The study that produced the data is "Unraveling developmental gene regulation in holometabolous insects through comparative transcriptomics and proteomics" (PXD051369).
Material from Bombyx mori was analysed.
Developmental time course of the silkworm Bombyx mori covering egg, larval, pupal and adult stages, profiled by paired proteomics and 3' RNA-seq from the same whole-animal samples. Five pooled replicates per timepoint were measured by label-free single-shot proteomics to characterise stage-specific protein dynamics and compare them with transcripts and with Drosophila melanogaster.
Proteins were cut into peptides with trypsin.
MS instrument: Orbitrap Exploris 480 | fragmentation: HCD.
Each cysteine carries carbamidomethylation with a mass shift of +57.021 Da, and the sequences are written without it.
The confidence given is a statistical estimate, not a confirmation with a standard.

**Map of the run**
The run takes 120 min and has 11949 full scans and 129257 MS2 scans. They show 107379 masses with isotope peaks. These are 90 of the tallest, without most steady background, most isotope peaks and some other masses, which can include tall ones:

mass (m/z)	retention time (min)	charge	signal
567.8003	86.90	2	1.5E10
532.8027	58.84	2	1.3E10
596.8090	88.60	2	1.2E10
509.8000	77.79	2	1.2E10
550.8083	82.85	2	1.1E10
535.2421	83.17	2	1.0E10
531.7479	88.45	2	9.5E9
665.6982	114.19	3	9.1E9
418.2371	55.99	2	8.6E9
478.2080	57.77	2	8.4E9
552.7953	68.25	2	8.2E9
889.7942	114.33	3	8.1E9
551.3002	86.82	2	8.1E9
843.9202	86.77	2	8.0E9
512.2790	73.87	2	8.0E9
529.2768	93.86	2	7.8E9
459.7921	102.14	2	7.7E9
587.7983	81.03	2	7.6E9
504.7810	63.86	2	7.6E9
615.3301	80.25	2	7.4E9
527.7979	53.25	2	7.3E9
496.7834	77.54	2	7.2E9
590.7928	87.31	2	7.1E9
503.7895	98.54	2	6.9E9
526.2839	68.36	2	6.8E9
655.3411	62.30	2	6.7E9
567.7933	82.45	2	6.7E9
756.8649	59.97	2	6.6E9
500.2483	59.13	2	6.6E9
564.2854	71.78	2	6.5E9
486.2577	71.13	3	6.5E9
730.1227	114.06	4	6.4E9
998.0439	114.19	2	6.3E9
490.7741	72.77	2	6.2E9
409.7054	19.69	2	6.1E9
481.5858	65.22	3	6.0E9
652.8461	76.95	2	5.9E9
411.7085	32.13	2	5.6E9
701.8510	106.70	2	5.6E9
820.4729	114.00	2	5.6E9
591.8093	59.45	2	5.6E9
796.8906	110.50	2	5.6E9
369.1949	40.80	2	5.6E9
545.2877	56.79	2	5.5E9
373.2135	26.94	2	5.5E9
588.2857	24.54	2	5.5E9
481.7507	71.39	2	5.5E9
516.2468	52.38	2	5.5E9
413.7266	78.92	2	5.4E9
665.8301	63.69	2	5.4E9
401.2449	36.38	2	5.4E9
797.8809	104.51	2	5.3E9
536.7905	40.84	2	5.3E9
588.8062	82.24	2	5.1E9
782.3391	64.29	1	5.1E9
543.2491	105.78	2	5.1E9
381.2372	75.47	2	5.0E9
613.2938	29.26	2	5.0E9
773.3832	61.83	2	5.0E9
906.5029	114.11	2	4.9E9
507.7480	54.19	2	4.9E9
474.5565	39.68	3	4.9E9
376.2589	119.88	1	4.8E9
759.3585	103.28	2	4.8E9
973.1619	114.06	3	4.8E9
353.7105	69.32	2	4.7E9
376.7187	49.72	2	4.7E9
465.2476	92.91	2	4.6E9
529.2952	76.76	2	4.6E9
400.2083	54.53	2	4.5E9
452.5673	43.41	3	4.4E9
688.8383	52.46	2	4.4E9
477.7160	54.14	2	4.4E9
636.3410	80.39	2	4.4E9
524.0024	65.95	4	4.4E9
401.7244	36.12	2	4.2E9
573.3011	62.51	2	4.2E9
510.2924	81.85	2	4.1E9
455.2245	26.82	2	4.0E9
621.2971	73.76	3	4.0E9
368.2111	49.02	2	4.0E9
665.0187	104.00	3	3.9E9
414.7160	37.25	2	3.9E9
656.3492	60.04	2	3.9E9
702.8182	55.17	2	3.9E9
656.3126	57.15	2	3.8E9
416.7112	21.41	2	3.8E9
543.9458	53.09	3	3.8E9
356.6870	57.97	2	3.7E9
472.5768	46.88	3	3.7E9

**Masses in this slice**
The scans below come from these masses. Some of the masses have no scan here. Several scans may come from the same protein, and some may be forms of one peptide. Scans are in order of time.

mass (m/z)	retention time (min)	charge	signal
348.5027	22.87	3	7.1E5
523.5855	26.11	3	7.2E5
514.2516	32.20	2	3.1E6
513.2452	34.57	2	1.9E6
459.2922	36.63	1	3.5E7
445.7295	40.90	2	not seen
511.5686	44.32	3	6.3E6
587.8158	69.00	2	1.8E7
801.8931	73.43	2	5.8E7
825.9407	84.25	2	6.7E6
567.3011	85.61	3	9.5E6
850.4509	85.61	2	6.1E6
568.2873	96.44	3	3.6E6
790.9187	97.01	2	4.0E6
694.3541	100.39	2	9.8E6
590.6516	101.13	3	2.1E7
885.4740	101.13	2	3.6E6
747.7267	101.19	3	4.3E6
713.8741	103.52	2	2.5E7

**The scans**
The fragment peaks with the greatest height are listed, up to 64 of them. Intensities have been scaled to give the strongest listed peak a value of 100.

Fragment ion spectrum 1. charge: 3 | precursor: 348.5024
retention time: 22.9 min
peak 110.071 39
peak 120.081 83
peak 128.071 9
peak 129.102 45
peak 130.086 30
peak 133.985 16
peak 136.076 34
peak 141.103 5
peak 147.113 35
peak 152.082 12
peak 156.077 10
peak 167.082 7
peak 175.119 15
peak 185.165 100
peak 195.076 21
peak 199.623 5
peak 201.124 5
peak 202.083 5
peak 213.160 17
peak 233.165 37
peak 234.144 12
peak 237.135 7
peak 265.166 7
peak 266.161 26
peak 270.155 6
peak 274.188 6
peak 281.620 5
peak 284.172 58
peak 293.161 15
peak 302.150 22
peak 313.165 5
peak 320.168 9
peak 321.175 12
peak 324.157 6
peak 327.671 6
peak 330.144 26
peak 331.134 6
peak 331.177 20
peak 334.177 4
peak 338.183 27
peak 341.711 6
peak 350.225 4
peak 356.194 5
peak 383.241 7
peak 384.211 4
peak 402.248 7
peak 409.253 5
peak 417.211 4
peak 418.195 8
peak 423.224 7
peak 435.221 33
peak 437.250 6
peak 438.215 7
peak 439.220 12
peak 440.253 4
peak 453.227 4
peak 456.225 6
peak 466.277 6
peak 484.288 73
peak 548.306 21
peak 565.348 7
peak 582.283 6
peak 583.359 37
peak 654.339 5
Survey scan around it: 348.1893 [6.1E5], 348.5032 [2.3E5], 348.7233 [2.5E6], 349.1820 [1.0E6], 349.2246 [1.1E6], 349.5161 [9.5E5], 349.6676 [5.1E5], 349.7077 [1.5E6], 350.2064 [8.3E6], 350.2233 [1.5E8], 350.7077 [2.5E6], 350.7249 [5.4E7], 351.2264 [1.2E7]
Candidate: EM(+15.99)LDHQVR (prob. 0.90)
Source protein: Phenoloxidase-activating factor 2 (733001, Q1HPQ5)
Peak annotations: y1 175.12, y2 274.19, y3 402.25, y4²⁺ 270.16, y5 654.34, y5²⁺ 327.67, y6²⁺ 384.21, imm(H) 110.07

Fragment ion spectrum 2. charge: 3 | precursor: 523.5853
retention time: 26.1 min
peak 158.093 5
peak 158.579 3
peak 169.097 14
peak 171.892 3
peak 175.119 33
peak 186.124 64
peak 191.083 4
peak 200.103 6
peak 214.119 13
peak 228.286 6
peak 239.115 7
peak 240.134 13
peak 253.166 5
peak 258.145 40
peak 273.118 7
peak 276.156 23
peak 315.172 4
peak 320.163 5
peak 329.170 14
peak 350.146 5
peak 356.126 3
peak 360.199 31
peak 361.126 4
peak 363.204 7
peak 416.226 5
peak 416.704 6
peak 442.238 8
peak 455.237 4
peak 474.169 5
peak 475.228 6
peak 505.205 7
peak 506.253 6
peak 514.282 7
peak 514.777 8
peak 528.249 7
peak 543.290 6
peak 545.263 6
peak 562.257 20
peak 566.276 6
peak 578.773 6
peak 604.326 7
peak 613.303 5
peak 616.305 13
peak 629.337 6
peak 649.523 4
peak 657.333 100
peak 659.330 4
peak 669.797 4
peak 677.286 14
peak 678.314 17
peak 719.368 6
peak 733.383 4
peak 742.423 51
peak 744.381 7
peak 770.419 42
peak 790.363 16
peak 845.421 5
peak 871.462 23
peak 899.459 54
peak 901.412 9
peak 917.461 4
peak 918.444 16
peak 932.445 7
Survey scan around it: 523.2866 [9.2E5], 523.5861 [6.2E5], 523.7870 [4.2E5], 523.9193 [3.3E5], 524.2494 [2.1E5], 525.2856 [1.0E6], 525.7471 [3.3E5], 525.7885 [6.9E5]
Candidate: NVAQTHQIDSN(+0.98)GQR (prob. 0.99)
Source protein: Replication factor C subunit 3 (101735712, A0A8R1WLS6)
Peak annotations: y1 175.12, y3 360.20, y4 475.23, y5 562.26, y6 677.29, y7 790.36, y8 918.44, y9²⁺ 528.25, y10²⁺ 578.77, y12²⁺ 678.31, b2 214.12, y1-NH3 158.09, y5-NH3²⁺ 273.12, y8-NH3 901.41, y12-NH3²⁺ 669.80, a2 186.12

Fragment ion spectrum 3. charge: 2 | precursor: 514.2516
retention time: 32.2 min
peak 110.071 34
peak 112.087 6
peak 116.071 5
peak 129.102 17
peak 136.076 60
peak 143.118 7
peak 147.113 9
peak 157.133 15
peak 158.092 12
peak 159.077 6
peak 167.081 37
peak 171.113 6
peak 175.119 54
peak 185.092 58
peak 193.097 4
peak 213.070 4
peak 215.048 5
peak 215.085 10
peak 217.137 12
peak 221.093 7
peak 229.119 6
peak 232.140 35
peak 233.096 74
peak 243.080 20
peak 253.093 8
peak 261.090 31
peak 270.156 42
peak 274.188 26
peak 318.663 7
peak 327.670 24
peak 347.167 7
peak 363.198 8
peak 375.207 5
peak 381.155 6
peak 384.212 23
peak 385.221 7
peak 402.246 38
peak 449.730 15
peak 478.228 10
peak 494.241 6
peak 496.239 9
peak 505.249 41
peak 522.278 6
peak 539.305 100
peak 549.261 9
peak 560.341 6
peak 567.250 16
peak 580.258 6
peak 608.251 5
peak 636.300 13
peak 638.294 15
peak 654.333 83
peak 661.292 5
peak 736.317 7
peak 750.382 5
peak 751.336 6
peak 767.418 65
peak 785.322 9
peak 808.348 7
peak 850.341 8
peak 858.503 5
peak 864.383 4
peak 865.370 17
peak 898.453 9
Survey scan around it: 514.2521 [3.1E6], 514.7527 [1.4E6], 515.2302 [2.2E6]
Compared with scan 1, this peptide measures about 16.00 Da lighter. Shared peaks include scan 1's y1, y2, y3, y4²⁺, y5, y5²⁺ and y6²⁺.
Candidate: EMLDHQVR (prob. 0.99)
Source protein: Phenoloxidase-activating factor 2 (733001, Q1HPQ5)
Peak annotations: y1 175.12, y2 274.19, y3 402.25, y4 539.31, y4²⁺ 270.16, y5 654.33, y5²⁺ 327.67, y6 767.42, y6²⁺ 384.21, y7 898.45, y7²⁺ 449.73, b2 261.09, y1-NH3 158.09, y3-NH3 385.22, y4-NH3 522.28, y5-H2O²⁺ 318.66, y6-H2O²⁺ 375.21, b2-H2O 243.08, b5-H2O 608.25, a2 233.10, prec-H2O²⁺ 505.25, internal LD 229.12, internal DH 253.09, internal DHQ 381.16, imm(H) 110.07, imm(R-NH3) 112.09

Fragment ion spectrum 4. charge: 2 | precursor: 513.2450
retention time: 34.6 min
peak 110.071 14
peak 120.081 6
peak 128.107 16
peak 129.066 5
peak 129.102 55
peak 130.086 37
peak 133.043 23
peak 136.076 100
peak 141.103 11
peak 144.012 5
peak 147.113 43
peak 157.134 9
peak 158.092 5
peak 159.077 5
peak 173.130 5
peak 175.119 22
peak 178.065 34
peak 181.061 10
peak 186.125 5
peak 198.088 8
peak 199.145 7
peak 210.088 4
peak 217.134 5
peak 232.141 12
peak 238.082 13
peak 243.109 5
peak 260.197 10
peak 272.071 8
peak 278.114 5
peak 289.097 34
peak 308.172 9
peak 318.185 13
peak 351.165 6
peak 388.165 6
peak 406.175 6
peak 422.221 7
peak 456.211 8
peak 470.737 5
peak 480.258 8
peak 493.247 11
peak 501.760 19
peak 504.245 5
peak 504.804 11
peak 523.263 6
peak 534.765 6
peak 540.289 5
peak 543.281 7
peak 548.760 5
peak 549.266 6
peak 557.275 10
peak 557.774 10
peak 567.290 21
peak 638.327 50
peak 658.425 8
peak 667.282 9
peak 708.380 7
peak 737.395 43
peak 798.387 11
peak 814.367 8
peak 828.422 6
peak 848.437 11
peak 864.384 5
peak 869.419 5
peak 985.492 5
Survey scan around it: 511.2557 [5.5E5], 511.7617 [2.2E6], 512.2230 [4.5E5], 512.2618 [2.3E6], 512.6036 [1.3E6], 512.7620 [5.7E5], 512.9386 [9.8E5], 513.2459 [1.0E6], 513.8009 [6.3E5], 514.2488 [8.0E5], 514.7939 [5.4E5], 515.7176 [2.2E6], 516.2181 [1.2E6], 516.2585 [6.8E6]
Candidate: CQVASYAAR (prob. 0.99)
Source protein: Replication factor C subunit 3 (101735712, A0A8R1WLS6)
Peak annotations: y1 175.12, y4 480.26, y5 567.29, y6 638.33, y7 737.40, b2 289.10, b3 388.17, y1-NH3 158.09, b2-NH3 272.07, a1 133.04, prec-H2O²⁺ 504.25, imm(Y) 136.08

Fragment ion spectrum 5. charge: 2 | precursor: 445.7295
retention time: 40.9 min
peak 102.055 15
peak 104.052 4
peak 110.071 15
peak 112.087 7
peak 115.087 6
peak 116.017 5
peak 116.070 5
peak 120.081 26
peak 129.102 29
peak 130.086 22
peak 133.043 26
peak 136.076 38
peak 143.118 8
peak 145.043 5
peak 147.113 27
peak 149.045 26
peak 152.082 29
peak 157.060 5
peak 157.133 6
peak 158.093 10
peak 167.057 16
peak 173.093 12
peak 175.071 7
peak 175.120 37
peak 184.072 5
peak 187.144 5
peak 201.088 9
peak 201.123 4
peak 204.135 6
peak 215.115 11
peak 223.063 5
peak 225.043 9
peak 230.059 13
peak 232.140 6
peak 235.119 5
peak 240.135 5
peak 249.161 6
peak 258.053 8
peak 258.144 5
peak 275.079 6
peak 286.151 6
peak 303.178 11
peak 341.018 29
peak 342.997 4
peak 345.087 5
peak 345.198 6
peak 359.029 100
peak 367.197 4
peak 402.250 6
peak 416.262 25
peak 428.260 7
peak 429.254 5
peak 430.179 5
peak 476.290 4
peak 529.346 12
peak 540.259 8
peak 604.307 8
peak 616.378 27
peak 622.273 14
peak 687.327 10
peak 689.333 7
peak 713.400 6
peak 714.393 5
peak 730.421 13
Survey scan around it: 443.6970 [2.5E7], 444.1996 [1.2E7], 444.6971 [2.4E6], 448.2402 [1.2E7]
Candidate: CNSLLQR (prob. 0.99)
Source protein: Phenoloxidase-activating factor 2 (733001, Q1HPQ5)
Peak annotations: y1 175.12, y2 303.18, y3 416.26, y4 529.35, y5 616.38, y6 730.42, b2 275.08, y1-NH3 158.09, y2-NH3 286.15, y6-NH3 713.40, b2-NH3 258.05, b3-NH3 345.09, a1 133.04, imm(R-NH3) 112.09

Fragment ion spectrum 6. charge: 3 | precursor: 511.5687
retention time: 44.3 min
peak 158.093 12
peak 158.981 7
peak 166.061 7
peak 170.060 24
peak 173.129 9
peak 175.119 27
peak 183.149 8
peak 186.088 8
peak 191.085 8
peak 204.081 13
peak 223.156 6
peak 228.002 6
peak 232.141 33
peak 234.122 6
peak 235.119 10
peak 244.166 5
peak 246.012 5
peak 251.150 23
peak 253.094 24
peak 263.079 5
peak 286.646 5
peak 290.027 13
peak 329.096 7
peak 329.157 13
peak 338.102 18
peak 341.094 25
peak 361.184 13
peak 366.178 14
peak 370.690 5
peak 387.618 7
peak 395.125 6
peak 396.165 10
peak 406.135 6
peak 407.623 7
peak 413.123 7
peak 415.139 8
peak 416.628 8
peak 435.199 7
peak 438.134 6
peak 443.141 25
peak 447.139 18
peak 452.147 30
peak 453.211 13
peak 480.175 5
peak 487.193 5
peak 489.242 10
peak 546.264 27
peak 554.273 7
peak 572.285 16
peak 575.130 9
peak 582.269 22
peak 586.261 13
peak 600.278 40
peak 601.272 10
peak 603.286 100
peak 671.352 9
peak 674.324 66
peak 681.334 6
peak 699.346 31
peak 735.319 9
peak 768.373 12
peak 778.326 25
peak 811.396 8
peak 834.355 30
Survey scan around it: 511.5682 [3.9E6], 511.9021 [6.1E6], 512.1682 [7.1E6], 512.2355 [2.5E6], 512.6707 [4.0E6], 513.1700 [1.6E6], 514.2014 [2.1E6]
Candidate: LHDSFVCAGGQEGR (prob. 0.99)
Source protein: Phenoloxidase-activating factor 2 (733001, Q1HPQ5)
Peak annotations: y1 175.12, y2 232.14, y3 361.18, y4 489.24, y5 546.26, y6 603.29, y7 674.32, y8 834.36, b2 251.15, b3 366.18, b4 453.21, b5 600.28, b6 699.35, y1-NH3 158.09, y6-NH3 586.26, b4-H2O 435.20, b5-H2O 582.27, b6-H2O 681.33, a2 223.16, a5 572.29, a6 671.35, internal GQ 186.09, internal HD 253.09, internal HDSF 487.19

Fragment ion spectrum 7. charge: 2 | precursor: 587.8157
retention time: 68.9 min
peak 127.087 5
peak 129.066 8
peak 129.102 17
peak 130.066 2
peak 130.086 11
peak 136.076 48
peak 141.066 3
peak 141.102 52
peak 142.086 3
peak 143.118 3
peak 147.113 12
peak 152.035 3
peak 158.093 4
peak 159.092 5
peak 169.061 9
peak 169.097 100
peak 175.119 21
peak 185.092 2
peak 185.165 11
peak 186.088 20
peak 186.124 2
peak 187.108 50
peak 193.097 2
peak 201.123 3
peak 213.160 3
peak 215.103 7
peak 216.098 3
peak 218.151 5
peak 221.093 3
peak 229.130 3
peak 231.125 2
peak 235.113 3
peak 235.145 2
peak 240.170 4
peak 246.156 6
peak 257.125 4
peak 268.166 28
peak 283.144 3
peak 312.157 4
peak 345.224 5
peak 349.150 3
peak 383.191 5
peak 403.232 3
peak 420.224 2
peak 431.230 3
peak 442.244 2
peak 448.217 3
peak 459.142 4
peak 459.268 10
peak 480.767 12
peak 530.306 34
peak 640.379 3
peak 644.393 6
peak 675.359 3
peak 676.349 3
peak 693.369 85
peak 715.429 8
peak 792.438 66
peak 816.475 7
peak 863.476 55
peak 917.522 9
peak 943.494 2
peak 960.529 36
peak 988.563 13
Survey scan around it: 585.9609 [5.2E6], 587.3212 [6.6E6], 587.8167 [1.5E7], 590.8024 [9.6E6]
Candidate: DVPAVYANVAR (prob. 0.99)
Source protein: Phenoloxidase-activating factor 2 (733001, Q1HPQ5)
Peak annotations: y1 175.12, y2 246.16, y3 345.22, y4 459.27, y5 530.31, y6 693.37, y7 792.44, y8 863.48, y9 960.53, y9²⁺ 480.77, b2 215.10, b3 312.16, b4 383.19, y1-NH3 158.09, y2-NH3 229.13, y4-NH3 442.24, y6-NH3 676.35, y9-NH3 943.49, a2 187.11, internal PA-CO 141.10, internal PA 169.10, internal AN 186.09, internal VPA 268.17, internal YAN 349.15, internal PAVY 431.23, internal VYAN 448.22, imm(Y) 136.08

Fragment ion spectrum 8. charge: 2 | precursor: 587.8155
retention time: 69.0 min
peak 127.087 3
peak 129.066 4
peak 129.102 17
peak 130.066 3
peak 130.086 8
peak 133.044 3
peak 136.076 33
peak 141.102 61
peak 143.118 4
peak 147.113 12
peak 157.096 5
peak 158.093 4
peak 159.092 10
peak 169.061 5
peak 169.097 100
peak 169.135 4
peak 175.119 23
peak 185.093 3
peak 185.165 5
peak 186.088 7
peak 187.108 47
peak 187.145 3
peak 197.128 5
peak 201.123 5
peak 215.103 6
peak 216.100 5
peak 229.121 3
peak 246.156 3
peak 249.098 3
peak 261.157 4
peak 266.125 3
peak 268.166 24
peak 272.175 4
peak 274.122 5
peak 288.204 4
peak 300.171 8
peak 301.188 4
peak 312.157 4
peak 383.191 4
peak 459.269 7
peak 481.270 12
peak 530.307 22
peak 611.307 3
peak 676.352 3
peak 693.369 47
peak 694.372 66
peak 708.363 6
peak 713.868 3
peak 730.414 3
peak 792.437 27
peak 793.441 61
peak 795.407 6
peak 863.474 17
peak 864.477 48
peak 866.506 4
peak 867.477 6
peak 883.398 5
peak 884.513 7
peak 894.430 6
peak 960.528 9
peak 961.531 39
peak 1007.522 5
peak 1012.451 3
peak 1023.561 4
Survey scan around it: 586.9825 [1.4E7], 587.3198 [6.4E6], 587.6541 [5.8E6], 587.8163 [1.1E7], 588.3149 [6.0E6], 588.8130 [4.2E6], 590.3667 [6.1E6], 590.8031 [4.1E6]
The same precursor as scan 7 and at about the same time. The peaks in common include scan 7's y1, y2, y4, y5, y6, y7, y8 and y9.
Candidate: DVPAVYANVAR (prob. 0.99)
Source protein: Phenoloxidase-activating factor 2 (733001, Q1HPQ5)
Peak annotations: y1 175.12, y2 246.16, y4 459.27, y5 530.31, y6 693.37, y7 792.44, y8 863.47, y9 960.53, b2 215.10, b3 312.16, b4 383.19, y1-NH3 158.09, a2 187.11, internal VPA 268.17, imm(Y) 136.08

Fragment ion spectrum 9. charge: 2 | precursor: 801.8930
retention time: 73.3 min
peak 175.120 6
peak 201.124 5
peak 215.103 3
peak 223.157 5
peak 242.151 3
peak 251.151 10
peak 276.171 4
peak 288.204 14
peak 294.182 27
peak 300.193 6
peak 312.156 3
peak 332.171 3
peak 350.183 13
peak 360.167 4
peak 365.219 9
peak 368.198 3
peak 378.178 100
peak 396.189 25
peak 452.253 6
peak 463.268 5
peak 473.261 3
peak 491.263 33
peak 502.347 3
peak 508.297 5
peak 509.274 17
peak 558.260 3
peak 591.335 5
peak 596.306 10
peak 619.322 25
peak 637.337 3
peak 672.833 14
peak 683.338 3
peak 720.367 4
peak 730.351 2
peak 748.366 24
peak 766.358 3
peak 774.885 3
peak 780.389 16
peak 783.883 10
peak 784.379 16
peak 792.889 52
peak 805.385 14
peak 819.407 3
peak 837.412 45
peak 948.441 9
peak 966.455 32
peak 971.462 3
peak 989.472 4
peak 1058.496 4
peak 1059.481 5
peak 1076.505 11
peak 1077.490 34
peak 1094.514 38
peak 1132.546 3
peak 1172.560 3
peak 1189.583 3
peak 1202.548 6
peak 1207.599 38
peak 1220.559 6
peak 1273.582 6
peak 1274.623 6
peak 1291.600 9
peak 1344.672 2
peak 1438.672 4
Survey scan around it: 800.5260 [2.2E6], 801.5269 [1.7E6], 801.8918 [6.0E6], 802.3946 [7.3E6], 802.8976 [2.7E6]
Candidate: unidentified

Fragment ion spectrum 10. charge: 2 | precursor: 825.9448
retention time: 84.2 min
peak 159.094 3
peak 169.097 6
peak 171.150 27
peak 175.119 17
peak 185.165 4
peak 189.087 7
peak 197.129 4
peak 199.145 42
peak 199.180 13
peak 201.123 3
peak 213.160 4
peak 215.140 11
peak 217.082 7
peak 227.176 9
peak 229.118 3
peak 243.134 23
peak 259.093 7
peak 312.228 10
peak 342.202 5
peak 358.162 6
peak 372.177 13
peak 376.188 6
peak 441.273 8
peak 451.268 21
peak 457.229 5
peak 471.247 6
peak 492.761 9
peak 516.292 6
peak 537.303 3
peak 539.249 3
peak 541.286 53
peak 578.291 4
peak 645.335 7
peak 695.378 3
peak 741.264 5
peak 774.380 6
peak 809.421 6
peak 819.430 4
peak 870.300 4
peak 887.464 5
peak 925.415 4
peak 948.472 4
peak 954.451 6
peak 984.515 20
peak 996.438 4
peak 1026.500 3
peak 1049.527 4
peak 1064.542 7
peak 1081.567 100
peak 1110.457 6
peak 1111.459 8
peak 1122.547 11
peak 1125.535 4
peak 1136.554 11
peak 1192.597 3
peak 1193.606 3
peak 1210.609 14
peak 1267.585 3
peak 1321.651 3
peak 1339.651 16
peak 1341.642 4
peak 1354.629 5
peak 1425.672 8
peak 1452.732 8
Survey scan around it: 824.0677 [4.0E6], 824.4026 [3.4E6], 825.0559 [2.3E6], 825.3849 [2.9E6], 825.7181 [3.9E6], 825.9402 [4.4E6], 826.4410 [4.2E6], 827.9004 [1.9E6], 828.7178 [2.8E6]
Candidate: VVIEEPPLEENLNR (prob. 0.90)
Source protein: Coiled-coil domain-containing protein (A0A8R1WJM4)
Peak annotations: y1 175.12, y4 516.29, y5 645.34, y6 774.38, y7 887.46, y8 984.52, y8²⁺ 492.76, y9 1081.57, y9²⁺ 541.29, y10 1210.61, y11 1339.65, y12 1452.73, b2 199.15, b3 312.23, b4 441.27, y9-NH3 1064.54, y10-H2O 1192.60, y11-H2O 1321.65, a2 171.15, internal VI-CO 185.17, internal VI 213.16, internal IE-CO 215.14, internal IE 243.13, internal EE 259.09, internal VIE 342.20, internal IEE 372.18, internal VIEE 471.25, y10-H2O+i 1193.61

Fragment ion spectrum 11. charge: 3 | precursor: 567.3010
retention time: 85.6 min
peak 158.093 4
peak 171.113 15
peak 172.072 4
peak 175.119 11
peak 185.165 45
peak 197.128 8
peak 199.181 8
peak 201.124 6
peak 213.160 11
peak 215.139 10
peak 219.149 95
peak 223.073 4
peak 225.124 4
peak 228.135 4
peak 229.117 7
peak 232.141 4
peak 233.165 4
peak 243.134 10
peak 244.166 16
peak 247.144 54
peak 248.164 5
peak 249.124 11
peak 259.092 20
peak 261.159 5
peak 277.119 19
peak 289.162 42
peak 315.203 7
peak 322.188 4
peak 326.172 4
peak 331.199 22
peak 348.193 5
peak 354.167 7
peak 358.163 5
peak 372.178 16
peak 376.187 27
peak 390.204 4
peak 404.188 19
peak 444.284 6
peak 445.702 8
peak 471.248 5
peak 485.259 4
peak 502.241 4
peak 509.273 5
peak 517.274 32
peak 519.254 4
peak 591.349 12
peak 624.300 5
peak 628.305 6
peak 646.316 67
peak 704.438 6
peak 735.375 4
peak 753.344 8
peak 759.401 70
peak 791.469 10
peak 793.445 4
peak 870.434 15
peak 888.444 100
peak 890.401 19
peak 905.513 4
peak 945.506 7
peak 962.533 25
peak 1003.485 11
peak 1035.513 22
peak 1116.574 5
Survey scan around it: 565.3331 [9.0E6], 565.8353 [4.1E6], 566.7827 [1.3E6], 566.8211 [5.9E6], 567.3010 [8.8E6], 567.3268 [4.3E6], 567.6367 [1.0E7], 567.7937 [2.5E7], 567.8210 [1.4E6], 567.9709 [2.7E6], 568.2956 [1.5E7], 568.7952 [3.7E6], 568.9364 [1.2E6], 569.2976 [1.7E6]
Candidate: LVEEIIIHEDFNTK (prob. 0.90)
Source protein: Phenoloxidase-activating factor 2 (733001, Q1HPQ5)
Peak annotations: y2 248.16, y4 509.27, y5 624.30, y6 753.34, y7 890.40, y7²⁺ 445.70, y8 1003.49, y8²⁺ 502.24, y9 1116.57, b2 213.16, b4 471.25, y12-H2O²⁺ 735.38, a2 185.17
Likely co-fragmented peptide: VFEIEIDGGR, charge 2, m/z 567.79; its peaks: y1 175.12, y2 232.14, b2 247.14, y3 289.16, b3 376.19, y4 404.19, y5 517.27, y6 646.32, y7 759.40, y8 888.44, y9 1035.51

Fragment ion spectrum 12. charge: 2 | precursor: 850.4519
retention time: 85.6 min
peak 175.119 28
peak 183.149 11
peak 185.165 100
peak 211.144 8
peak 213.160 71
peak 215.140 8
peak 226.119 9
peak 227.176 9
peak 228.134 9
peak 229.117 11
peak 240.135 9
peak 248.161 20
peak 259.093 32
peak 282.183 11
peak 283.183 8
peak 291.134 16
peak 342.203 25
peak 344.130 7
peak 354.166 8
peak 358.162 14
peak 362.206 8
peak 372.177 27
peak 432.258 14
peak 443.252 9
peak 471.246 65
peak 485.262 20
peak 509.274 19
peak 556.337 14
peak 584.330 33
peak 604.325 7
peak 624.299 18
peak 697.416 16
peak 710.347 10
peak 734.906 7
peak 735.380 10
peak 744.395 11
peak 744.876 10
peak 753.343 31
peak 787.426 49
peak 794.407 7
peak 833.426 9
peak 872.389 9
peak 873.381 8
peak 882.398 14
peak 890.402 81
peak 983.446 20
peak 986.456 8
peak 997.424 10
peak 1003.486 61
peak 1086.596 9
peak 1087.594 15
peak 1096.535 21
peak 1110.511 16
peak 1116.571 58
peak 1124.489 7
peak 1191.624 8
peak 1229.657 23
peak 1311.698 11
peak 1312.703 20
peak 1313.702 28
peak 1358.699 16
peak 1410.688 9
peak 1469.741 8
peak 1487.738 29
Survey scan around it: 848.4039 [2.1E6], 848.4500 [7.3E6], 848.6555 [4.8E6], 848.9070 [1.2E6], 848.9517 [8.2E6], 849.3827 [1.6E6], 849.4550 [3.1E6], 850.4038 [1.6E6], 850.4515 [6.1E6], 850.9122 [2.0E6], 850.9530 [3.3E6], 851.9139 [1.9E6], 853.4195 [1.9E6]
The same neutral mass as scan 11, in a different charge state and at about the same time. The peaks in common include scan 11's b4, y2, y4, y5, y6, y7, y8 and y9.
Candidate: LVEEIIIHEDFNTK (prob. 0.99)
Source protein: Phenoloxidase-activating factor 2 (733001, Q1HPQ5)
Peak annotations: y2 248.16, y3 362.21, y4 509.27, y5 624.30, y6 753.34, y7 890.40, y8 1003.49, y9 1116.57, y10 1229.66, y11 1358.70, y12 1487.74, b2 213.16, b3 342.20, b4 471.25, b5 584.33, b6 697.42, b10 1191.62, y7-H2O 872.39, y7-NH3 873.38, y8-NH3 986.46, y12-H2O 1469.74, a2 185.17, a4 443.25, a5 556.34, internal II 227.18, internal VE 229.12, internal EE 259.09, internal EEI-H2O 354.17, internal VEE 358.16, internal EEI 372.18, internal EEII 485.26

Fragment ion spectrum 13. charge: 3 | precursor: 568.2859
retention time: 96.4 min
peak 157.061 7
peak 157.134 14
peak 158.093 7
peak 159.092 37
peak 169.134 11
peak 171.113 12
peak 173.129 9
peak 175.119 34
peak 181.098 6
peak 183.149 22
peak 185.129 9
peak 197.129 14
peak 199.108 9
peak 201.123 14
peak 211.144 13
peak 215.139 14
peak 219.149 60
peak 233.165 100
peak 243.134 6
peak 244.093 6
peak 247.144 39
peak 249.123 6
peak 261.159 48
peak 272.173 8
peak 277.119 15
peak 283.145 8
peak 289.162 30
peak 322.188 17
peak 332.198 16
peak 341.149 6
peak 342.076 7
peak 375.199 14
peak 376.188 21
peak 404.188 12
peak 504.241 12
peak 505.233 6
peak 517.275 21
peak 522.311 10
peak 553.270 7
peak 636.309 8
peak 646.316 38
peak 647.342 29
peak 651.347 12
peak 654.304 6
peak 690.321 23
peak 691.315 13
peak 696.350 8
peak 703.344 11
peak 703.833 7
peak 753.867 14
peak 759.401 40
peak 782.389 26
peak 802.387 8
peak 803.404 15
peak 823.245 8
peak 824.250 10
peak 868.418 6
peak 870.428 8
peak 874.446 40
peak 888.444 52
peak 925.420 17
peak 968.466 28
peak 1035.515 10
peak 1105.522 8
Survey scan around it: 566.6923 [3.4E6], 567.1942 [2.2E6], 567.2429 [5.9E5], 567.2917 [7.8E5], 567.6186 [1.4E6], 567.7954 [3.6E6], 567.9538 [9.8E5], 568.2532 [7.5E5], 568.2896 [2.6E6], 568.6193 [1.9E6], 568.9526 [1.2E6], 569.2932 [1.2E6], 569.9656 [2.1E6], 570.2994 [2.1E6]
Candidate: VPTVNSHWMESFIR (prob. 0.98)
Source protein: dihydrolipoyllysine-residue acetyltransferase (A0A8R2DPL8)
Peak annotations: y1 175.12, y4 522.31, y5 651.35, y6 782.39, y7 968.47, y8 1105.52, y8²⁺ 553.27, y11²⁺ 703.34, y12²⁺ 753.87, y13²⁺ 802.39, b2 197.13, y1-NH3 158.09, a2 169.13, imm(W) 159.09
Likely co-fragmented peptide: VFEIEIDGGR, charge 2, m/z 567.79; its peaks: b2 247.14, y3 289.16, b3 376.19, y4 404.19, y5 517.28, y6 646.32, y7 759.40, y8 888.44, y9 1035.52

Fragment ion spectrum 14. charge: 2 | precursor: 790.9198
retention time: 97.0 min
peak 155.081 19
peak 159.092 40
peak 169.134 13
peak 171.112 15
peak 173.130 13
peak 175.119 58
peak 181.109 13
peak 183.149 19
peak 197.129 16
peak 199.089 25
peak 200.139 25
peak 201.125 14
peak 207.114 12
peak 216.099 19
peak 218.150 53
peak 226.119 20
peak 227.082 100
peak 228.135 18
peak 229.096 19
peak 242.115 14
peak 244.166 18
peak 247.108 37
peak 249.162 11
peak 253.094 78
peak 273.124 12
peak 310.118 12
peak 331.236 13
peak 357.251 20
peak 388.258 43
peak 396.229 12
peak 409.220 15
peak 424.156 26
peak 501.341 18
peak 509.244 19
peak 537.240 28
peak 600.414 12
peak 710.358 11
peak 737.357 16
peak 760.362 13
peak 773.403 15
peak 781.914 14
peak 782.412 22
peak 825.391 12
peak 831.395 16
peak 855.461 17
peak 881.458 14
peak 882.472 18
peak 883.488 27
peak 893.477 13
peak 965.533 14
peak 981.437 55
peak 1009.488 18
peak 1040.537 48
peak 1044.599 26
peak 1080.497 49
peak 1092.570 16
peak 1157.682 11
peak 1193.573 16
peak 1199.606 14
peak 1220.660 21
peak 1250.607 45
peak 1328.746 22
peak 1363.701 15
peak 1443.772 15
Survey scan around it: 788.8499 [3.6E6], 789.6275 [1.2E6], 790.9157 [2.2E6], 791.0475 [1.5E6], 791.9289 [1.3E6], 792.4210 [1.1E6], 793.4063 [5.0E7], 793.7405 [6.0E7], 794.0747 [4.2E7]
Candidate: unassigned

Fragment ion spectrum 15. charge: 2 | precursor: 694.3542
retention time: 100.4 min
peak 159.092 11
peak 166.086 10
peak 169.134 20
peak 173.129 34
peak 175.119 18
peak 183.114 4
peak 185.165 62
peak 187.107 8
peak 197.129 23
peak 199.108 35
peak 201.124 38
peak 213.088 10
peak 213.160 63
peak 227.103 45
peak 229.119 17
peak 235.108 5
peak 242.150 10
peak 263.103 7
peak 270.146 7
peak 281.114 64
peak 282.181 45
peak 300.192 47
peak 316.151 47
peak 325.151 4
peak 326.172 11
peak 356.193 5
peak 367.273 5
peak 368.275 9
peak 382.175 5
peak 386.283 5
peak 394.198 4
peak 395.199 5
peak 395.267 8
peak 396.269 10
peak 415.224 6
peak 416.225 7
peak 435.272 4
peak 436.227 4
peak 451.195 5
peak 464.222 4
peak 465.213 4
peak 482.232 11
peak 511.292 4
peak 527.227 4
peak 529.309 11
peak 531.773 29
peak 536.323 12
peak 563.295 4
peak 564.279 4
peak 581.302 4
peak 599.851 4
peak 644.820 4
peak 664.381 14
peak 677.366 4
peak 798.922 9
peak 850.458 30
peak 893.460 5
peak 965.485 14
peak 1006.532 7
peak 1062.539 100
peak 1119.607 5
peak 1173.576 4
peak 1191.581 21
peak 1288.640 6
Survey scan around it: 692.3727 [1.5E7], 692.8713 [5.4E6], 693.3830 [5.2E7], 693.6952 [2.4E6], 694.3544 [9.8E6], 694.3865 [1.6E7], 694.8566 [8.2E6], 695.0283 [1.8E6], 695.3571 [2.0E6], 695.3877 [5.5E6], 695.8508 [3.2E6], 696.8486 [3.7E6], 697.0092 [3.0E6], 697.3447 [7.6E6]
Candidate: VPEPDWQTFIR (prob. 0.99)
Source protein: Replication factor C subunit 3 (101735712, A0A8R1WLS6)
Peak annotations: y1 175.12, y3 435.27, y4 536.32, y5 664.38, y6 850.46, y7 965.49, y8 1062.54, y8²⁺ 531.77, y9 1191.58, y10 1288.64, y10²⁺ 644.82, b2 197.13, b3 326.17, y9-H2O 1173.58, a2 169.13, internal PDWQ 527.23, imm(W) 159.09

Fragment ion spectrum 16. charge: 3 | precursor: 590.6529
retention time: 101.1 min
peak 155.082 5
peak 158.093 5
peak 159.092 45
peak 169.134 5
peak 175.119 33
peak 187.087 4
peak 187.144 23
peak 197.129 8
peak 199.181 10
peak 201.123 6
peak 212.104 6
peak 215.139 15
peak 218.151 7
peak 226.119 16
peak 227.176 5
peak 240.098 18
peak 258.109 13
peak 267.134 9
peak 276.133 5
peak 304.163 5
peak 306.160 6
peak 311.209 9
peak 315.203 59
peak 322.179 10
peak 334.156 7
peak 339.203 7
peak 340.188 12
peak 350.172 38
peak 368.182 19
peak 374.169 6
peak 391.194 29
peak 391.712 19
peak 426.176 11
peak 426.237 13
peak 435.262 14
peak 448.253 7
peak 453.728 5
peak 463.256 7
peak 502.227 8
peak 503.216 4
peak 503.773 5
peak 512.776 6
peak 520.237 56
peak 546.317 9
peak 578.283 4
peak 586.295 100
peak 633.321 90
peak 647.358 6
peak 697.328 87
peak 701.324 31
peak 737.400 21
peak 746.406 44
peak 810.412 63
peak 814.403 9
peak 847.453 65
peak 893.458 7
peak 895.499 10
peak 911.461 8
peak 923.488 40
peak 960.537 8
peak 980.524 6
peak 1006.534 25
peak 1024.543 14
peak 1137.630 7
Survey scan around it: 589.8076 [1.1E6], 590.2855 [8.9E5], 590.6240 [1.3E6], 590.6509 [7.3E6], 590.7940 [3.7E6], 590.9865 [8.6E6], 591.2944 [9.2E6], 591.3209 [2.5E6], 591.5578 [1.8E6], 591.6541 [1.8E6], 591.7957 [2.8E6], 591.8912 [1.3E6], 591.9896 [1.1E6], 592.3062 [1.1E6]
Candidate: GPVRDGDILTLLESER (prob. 0.99)
Source protein: Small ribosomal subunit protein eS28 (RpS28, Q6PS50)
Peak annotations: y1 175.12, y2 304.16, y3 391.19, y4 520.24, y5 633.32, y6 746.41, y7 847.45, y8 960.54, b2 155.08, b7 697.33, b8 810.41, b9 923.49, b10 1024.54, b10²⁺ 512.78, b11 1137.63, y1-NH3 158.09, y3-NH3 374.17, y4-H2O 502.23, b10-H2O 1006.53, b10-H2O²⁺ 503.77, a9 895.50, internal PV-CO 169.13, internal LT-CO 187.14, internal PV 197.13, internal IL-CO 199.18, internal LT 215.14, internal IL 227.18

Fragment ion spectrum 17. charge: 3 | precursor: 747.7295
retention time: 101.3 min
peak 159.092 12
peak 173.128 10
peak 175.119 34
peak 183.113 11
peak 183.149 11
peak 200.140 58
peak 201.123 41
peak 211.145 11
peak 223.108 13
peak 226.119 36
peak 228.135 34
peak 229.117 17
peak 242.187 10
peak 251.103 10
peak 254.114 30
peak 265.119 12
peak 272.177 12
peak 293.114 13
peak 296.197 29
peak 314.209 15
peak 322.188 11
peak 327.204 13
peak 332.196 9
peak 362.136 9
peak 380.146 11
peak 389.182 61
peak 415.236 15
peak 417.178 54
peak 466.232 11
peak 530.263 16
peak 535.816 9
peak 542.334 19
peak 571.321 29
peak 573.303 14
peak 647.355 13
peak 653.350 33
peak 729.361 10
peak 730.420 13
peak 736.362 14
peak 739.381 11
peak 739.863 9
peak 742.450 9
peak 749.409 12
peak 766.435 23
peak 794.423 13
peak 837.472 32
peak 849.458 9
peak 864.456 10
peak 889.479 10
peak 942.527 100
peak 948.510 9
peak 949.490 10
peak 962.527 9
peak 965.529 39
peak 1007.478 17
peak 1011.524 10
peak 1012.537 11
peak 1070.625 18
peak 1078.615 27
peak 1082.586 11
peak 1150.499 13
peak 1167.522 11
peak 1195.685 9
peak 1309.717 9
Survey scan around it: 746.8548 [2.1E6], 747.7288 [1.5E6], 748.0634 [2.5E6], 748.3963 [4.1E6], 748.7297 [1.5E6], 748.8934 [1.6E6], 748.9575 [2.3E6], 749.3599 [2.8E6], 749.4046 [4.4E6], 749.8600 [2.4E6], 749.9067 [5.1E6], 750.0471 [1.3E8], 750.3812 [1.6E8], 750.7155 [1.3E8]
Candidate: NLVQQSDFPHLLIYGPSGAGK (prob. 0.90)
Source protein: Replication factor C subunit 3 (101735712, A0A8R1WLS6)
Peak annotations: y4 332.20, y7 573.30, y8 736.36, y9 849.46, y10 962.53, y13 1309.72, b2 228.14, b3 327.20, y18-NH3²⁺ 949.49, a2 200.14

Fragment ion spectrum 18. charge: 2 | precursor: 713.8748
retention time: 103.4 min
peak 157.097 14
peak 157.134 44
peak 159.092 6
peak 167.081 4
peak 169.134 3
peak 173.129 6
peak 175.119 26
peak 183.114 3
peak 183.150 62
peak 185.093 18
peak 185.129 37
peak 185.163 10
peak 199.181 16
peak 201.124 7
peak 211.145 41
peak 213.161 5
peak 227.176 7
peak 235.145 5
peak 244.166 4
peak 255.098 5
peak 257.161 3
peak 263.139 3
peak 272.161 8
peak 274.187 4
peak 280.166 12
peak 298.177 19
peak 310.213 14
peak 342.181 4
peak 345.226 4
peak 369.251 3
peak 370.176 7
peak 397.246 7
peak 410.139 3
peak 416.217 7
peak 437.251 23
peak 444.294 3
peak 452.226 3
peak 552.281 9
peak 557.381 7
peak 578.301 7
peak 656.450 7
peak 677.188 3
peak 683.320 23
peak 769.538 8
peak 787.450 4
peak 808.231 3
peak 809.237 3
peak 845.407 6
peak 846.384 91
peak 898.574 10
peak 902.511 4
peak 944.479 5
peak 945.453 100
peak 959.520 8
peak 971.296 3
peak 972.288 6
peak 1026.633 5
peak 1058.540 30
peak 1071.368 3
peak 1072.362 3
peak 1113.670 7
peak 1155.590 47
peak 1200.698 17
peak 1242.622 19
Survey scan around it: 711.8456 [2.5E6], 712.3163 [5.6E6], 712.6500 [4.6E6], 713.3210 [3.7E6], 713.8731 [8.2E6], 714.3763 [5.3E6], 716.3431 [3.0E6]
Candidate: none found

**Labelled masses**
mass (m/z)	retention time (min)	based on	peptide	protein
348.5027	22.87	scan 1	EM(+15.99)LDHQVR	Phenoloxidase-activating factor 2 (Q1HPQ5)
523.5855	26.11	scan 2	NVAQTHQIDSN(+0.98)GQR	Replication factor C subunit 3 (A0A8R1WLS6)
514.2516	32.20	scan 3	EMLDHQVR	Phenoloxidase-activating factor 2 (Q1HPQ5)
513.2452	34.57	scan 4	CQVASYAAR	Replication factor C subunit 3 (A0A8R1WLS6)
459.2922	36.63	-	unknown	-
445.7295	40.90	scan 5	CNSLLQR	Phenoloxidase-activating factor 2 (Q1HPQ5)
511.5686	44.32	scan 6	LHDSFVCAGGQEGR	Phenoloxidase-activating factor 2 (Q1HPQ5)
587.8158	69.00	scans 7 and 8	DVPAVYANVAR	Phenoloxidase-activating factor 2 (Q1HPQ5)
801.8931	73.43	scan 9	unknown	-
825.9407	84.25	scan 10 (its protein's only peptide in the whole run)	VVIEEPPLEENLNR	Coiled-coil domain-containing protein (A0A8R1WJM4) (rests on one peptide)
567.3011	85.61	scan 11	LVEEIIIHEDFNTK	Phenoloxidase-activating factor 2 (Q1HPQ5)
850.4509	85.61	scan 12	LVEEIIIHEDFNTK	Phenoloxidase-activating factor 2 (Q1HPQ5)
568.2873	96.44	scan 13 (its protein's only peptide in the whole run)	VPTVNSHWMESFIR	dihydrolipoyllysine-residue acetyltransferase (A0A8R2DPL8) (rests on one peptide)
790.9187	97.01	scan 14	unknown	-
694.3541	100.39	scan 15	VPEPDWQTFIR	Replication factor C subunit 3 (A0A8R1WLS6)
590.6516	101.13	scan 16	GPVRDGDILTLLESER	RpS28
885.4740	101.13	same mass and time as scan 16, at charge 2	GPVRDGDILTLLESER	RpS28
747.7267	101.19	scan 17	NLVQQSDFPHLLIYGPSGAGK	Replication factor C subunit 3 (A0A8R1WLS6)
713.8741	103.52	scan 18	unknown	-

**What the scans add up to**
- Scans 1, 3, 5, 6, 7, 8, 11 and 12: 5 peptides of Phenoloxidase-activating factor 2 (733001, Q1HPQ5). These scans cover residues 211-232, 304-310, 319-332 and 368-378 of its 399 residues.
- Scans 2, 4, 15 and 17: 4 peptides of Replication factor C subunit 3 (101735712, A0A8R1WLS6). These scans cover residues 28-48, 114-127, 246-256 and 309-317 of its 355 residues.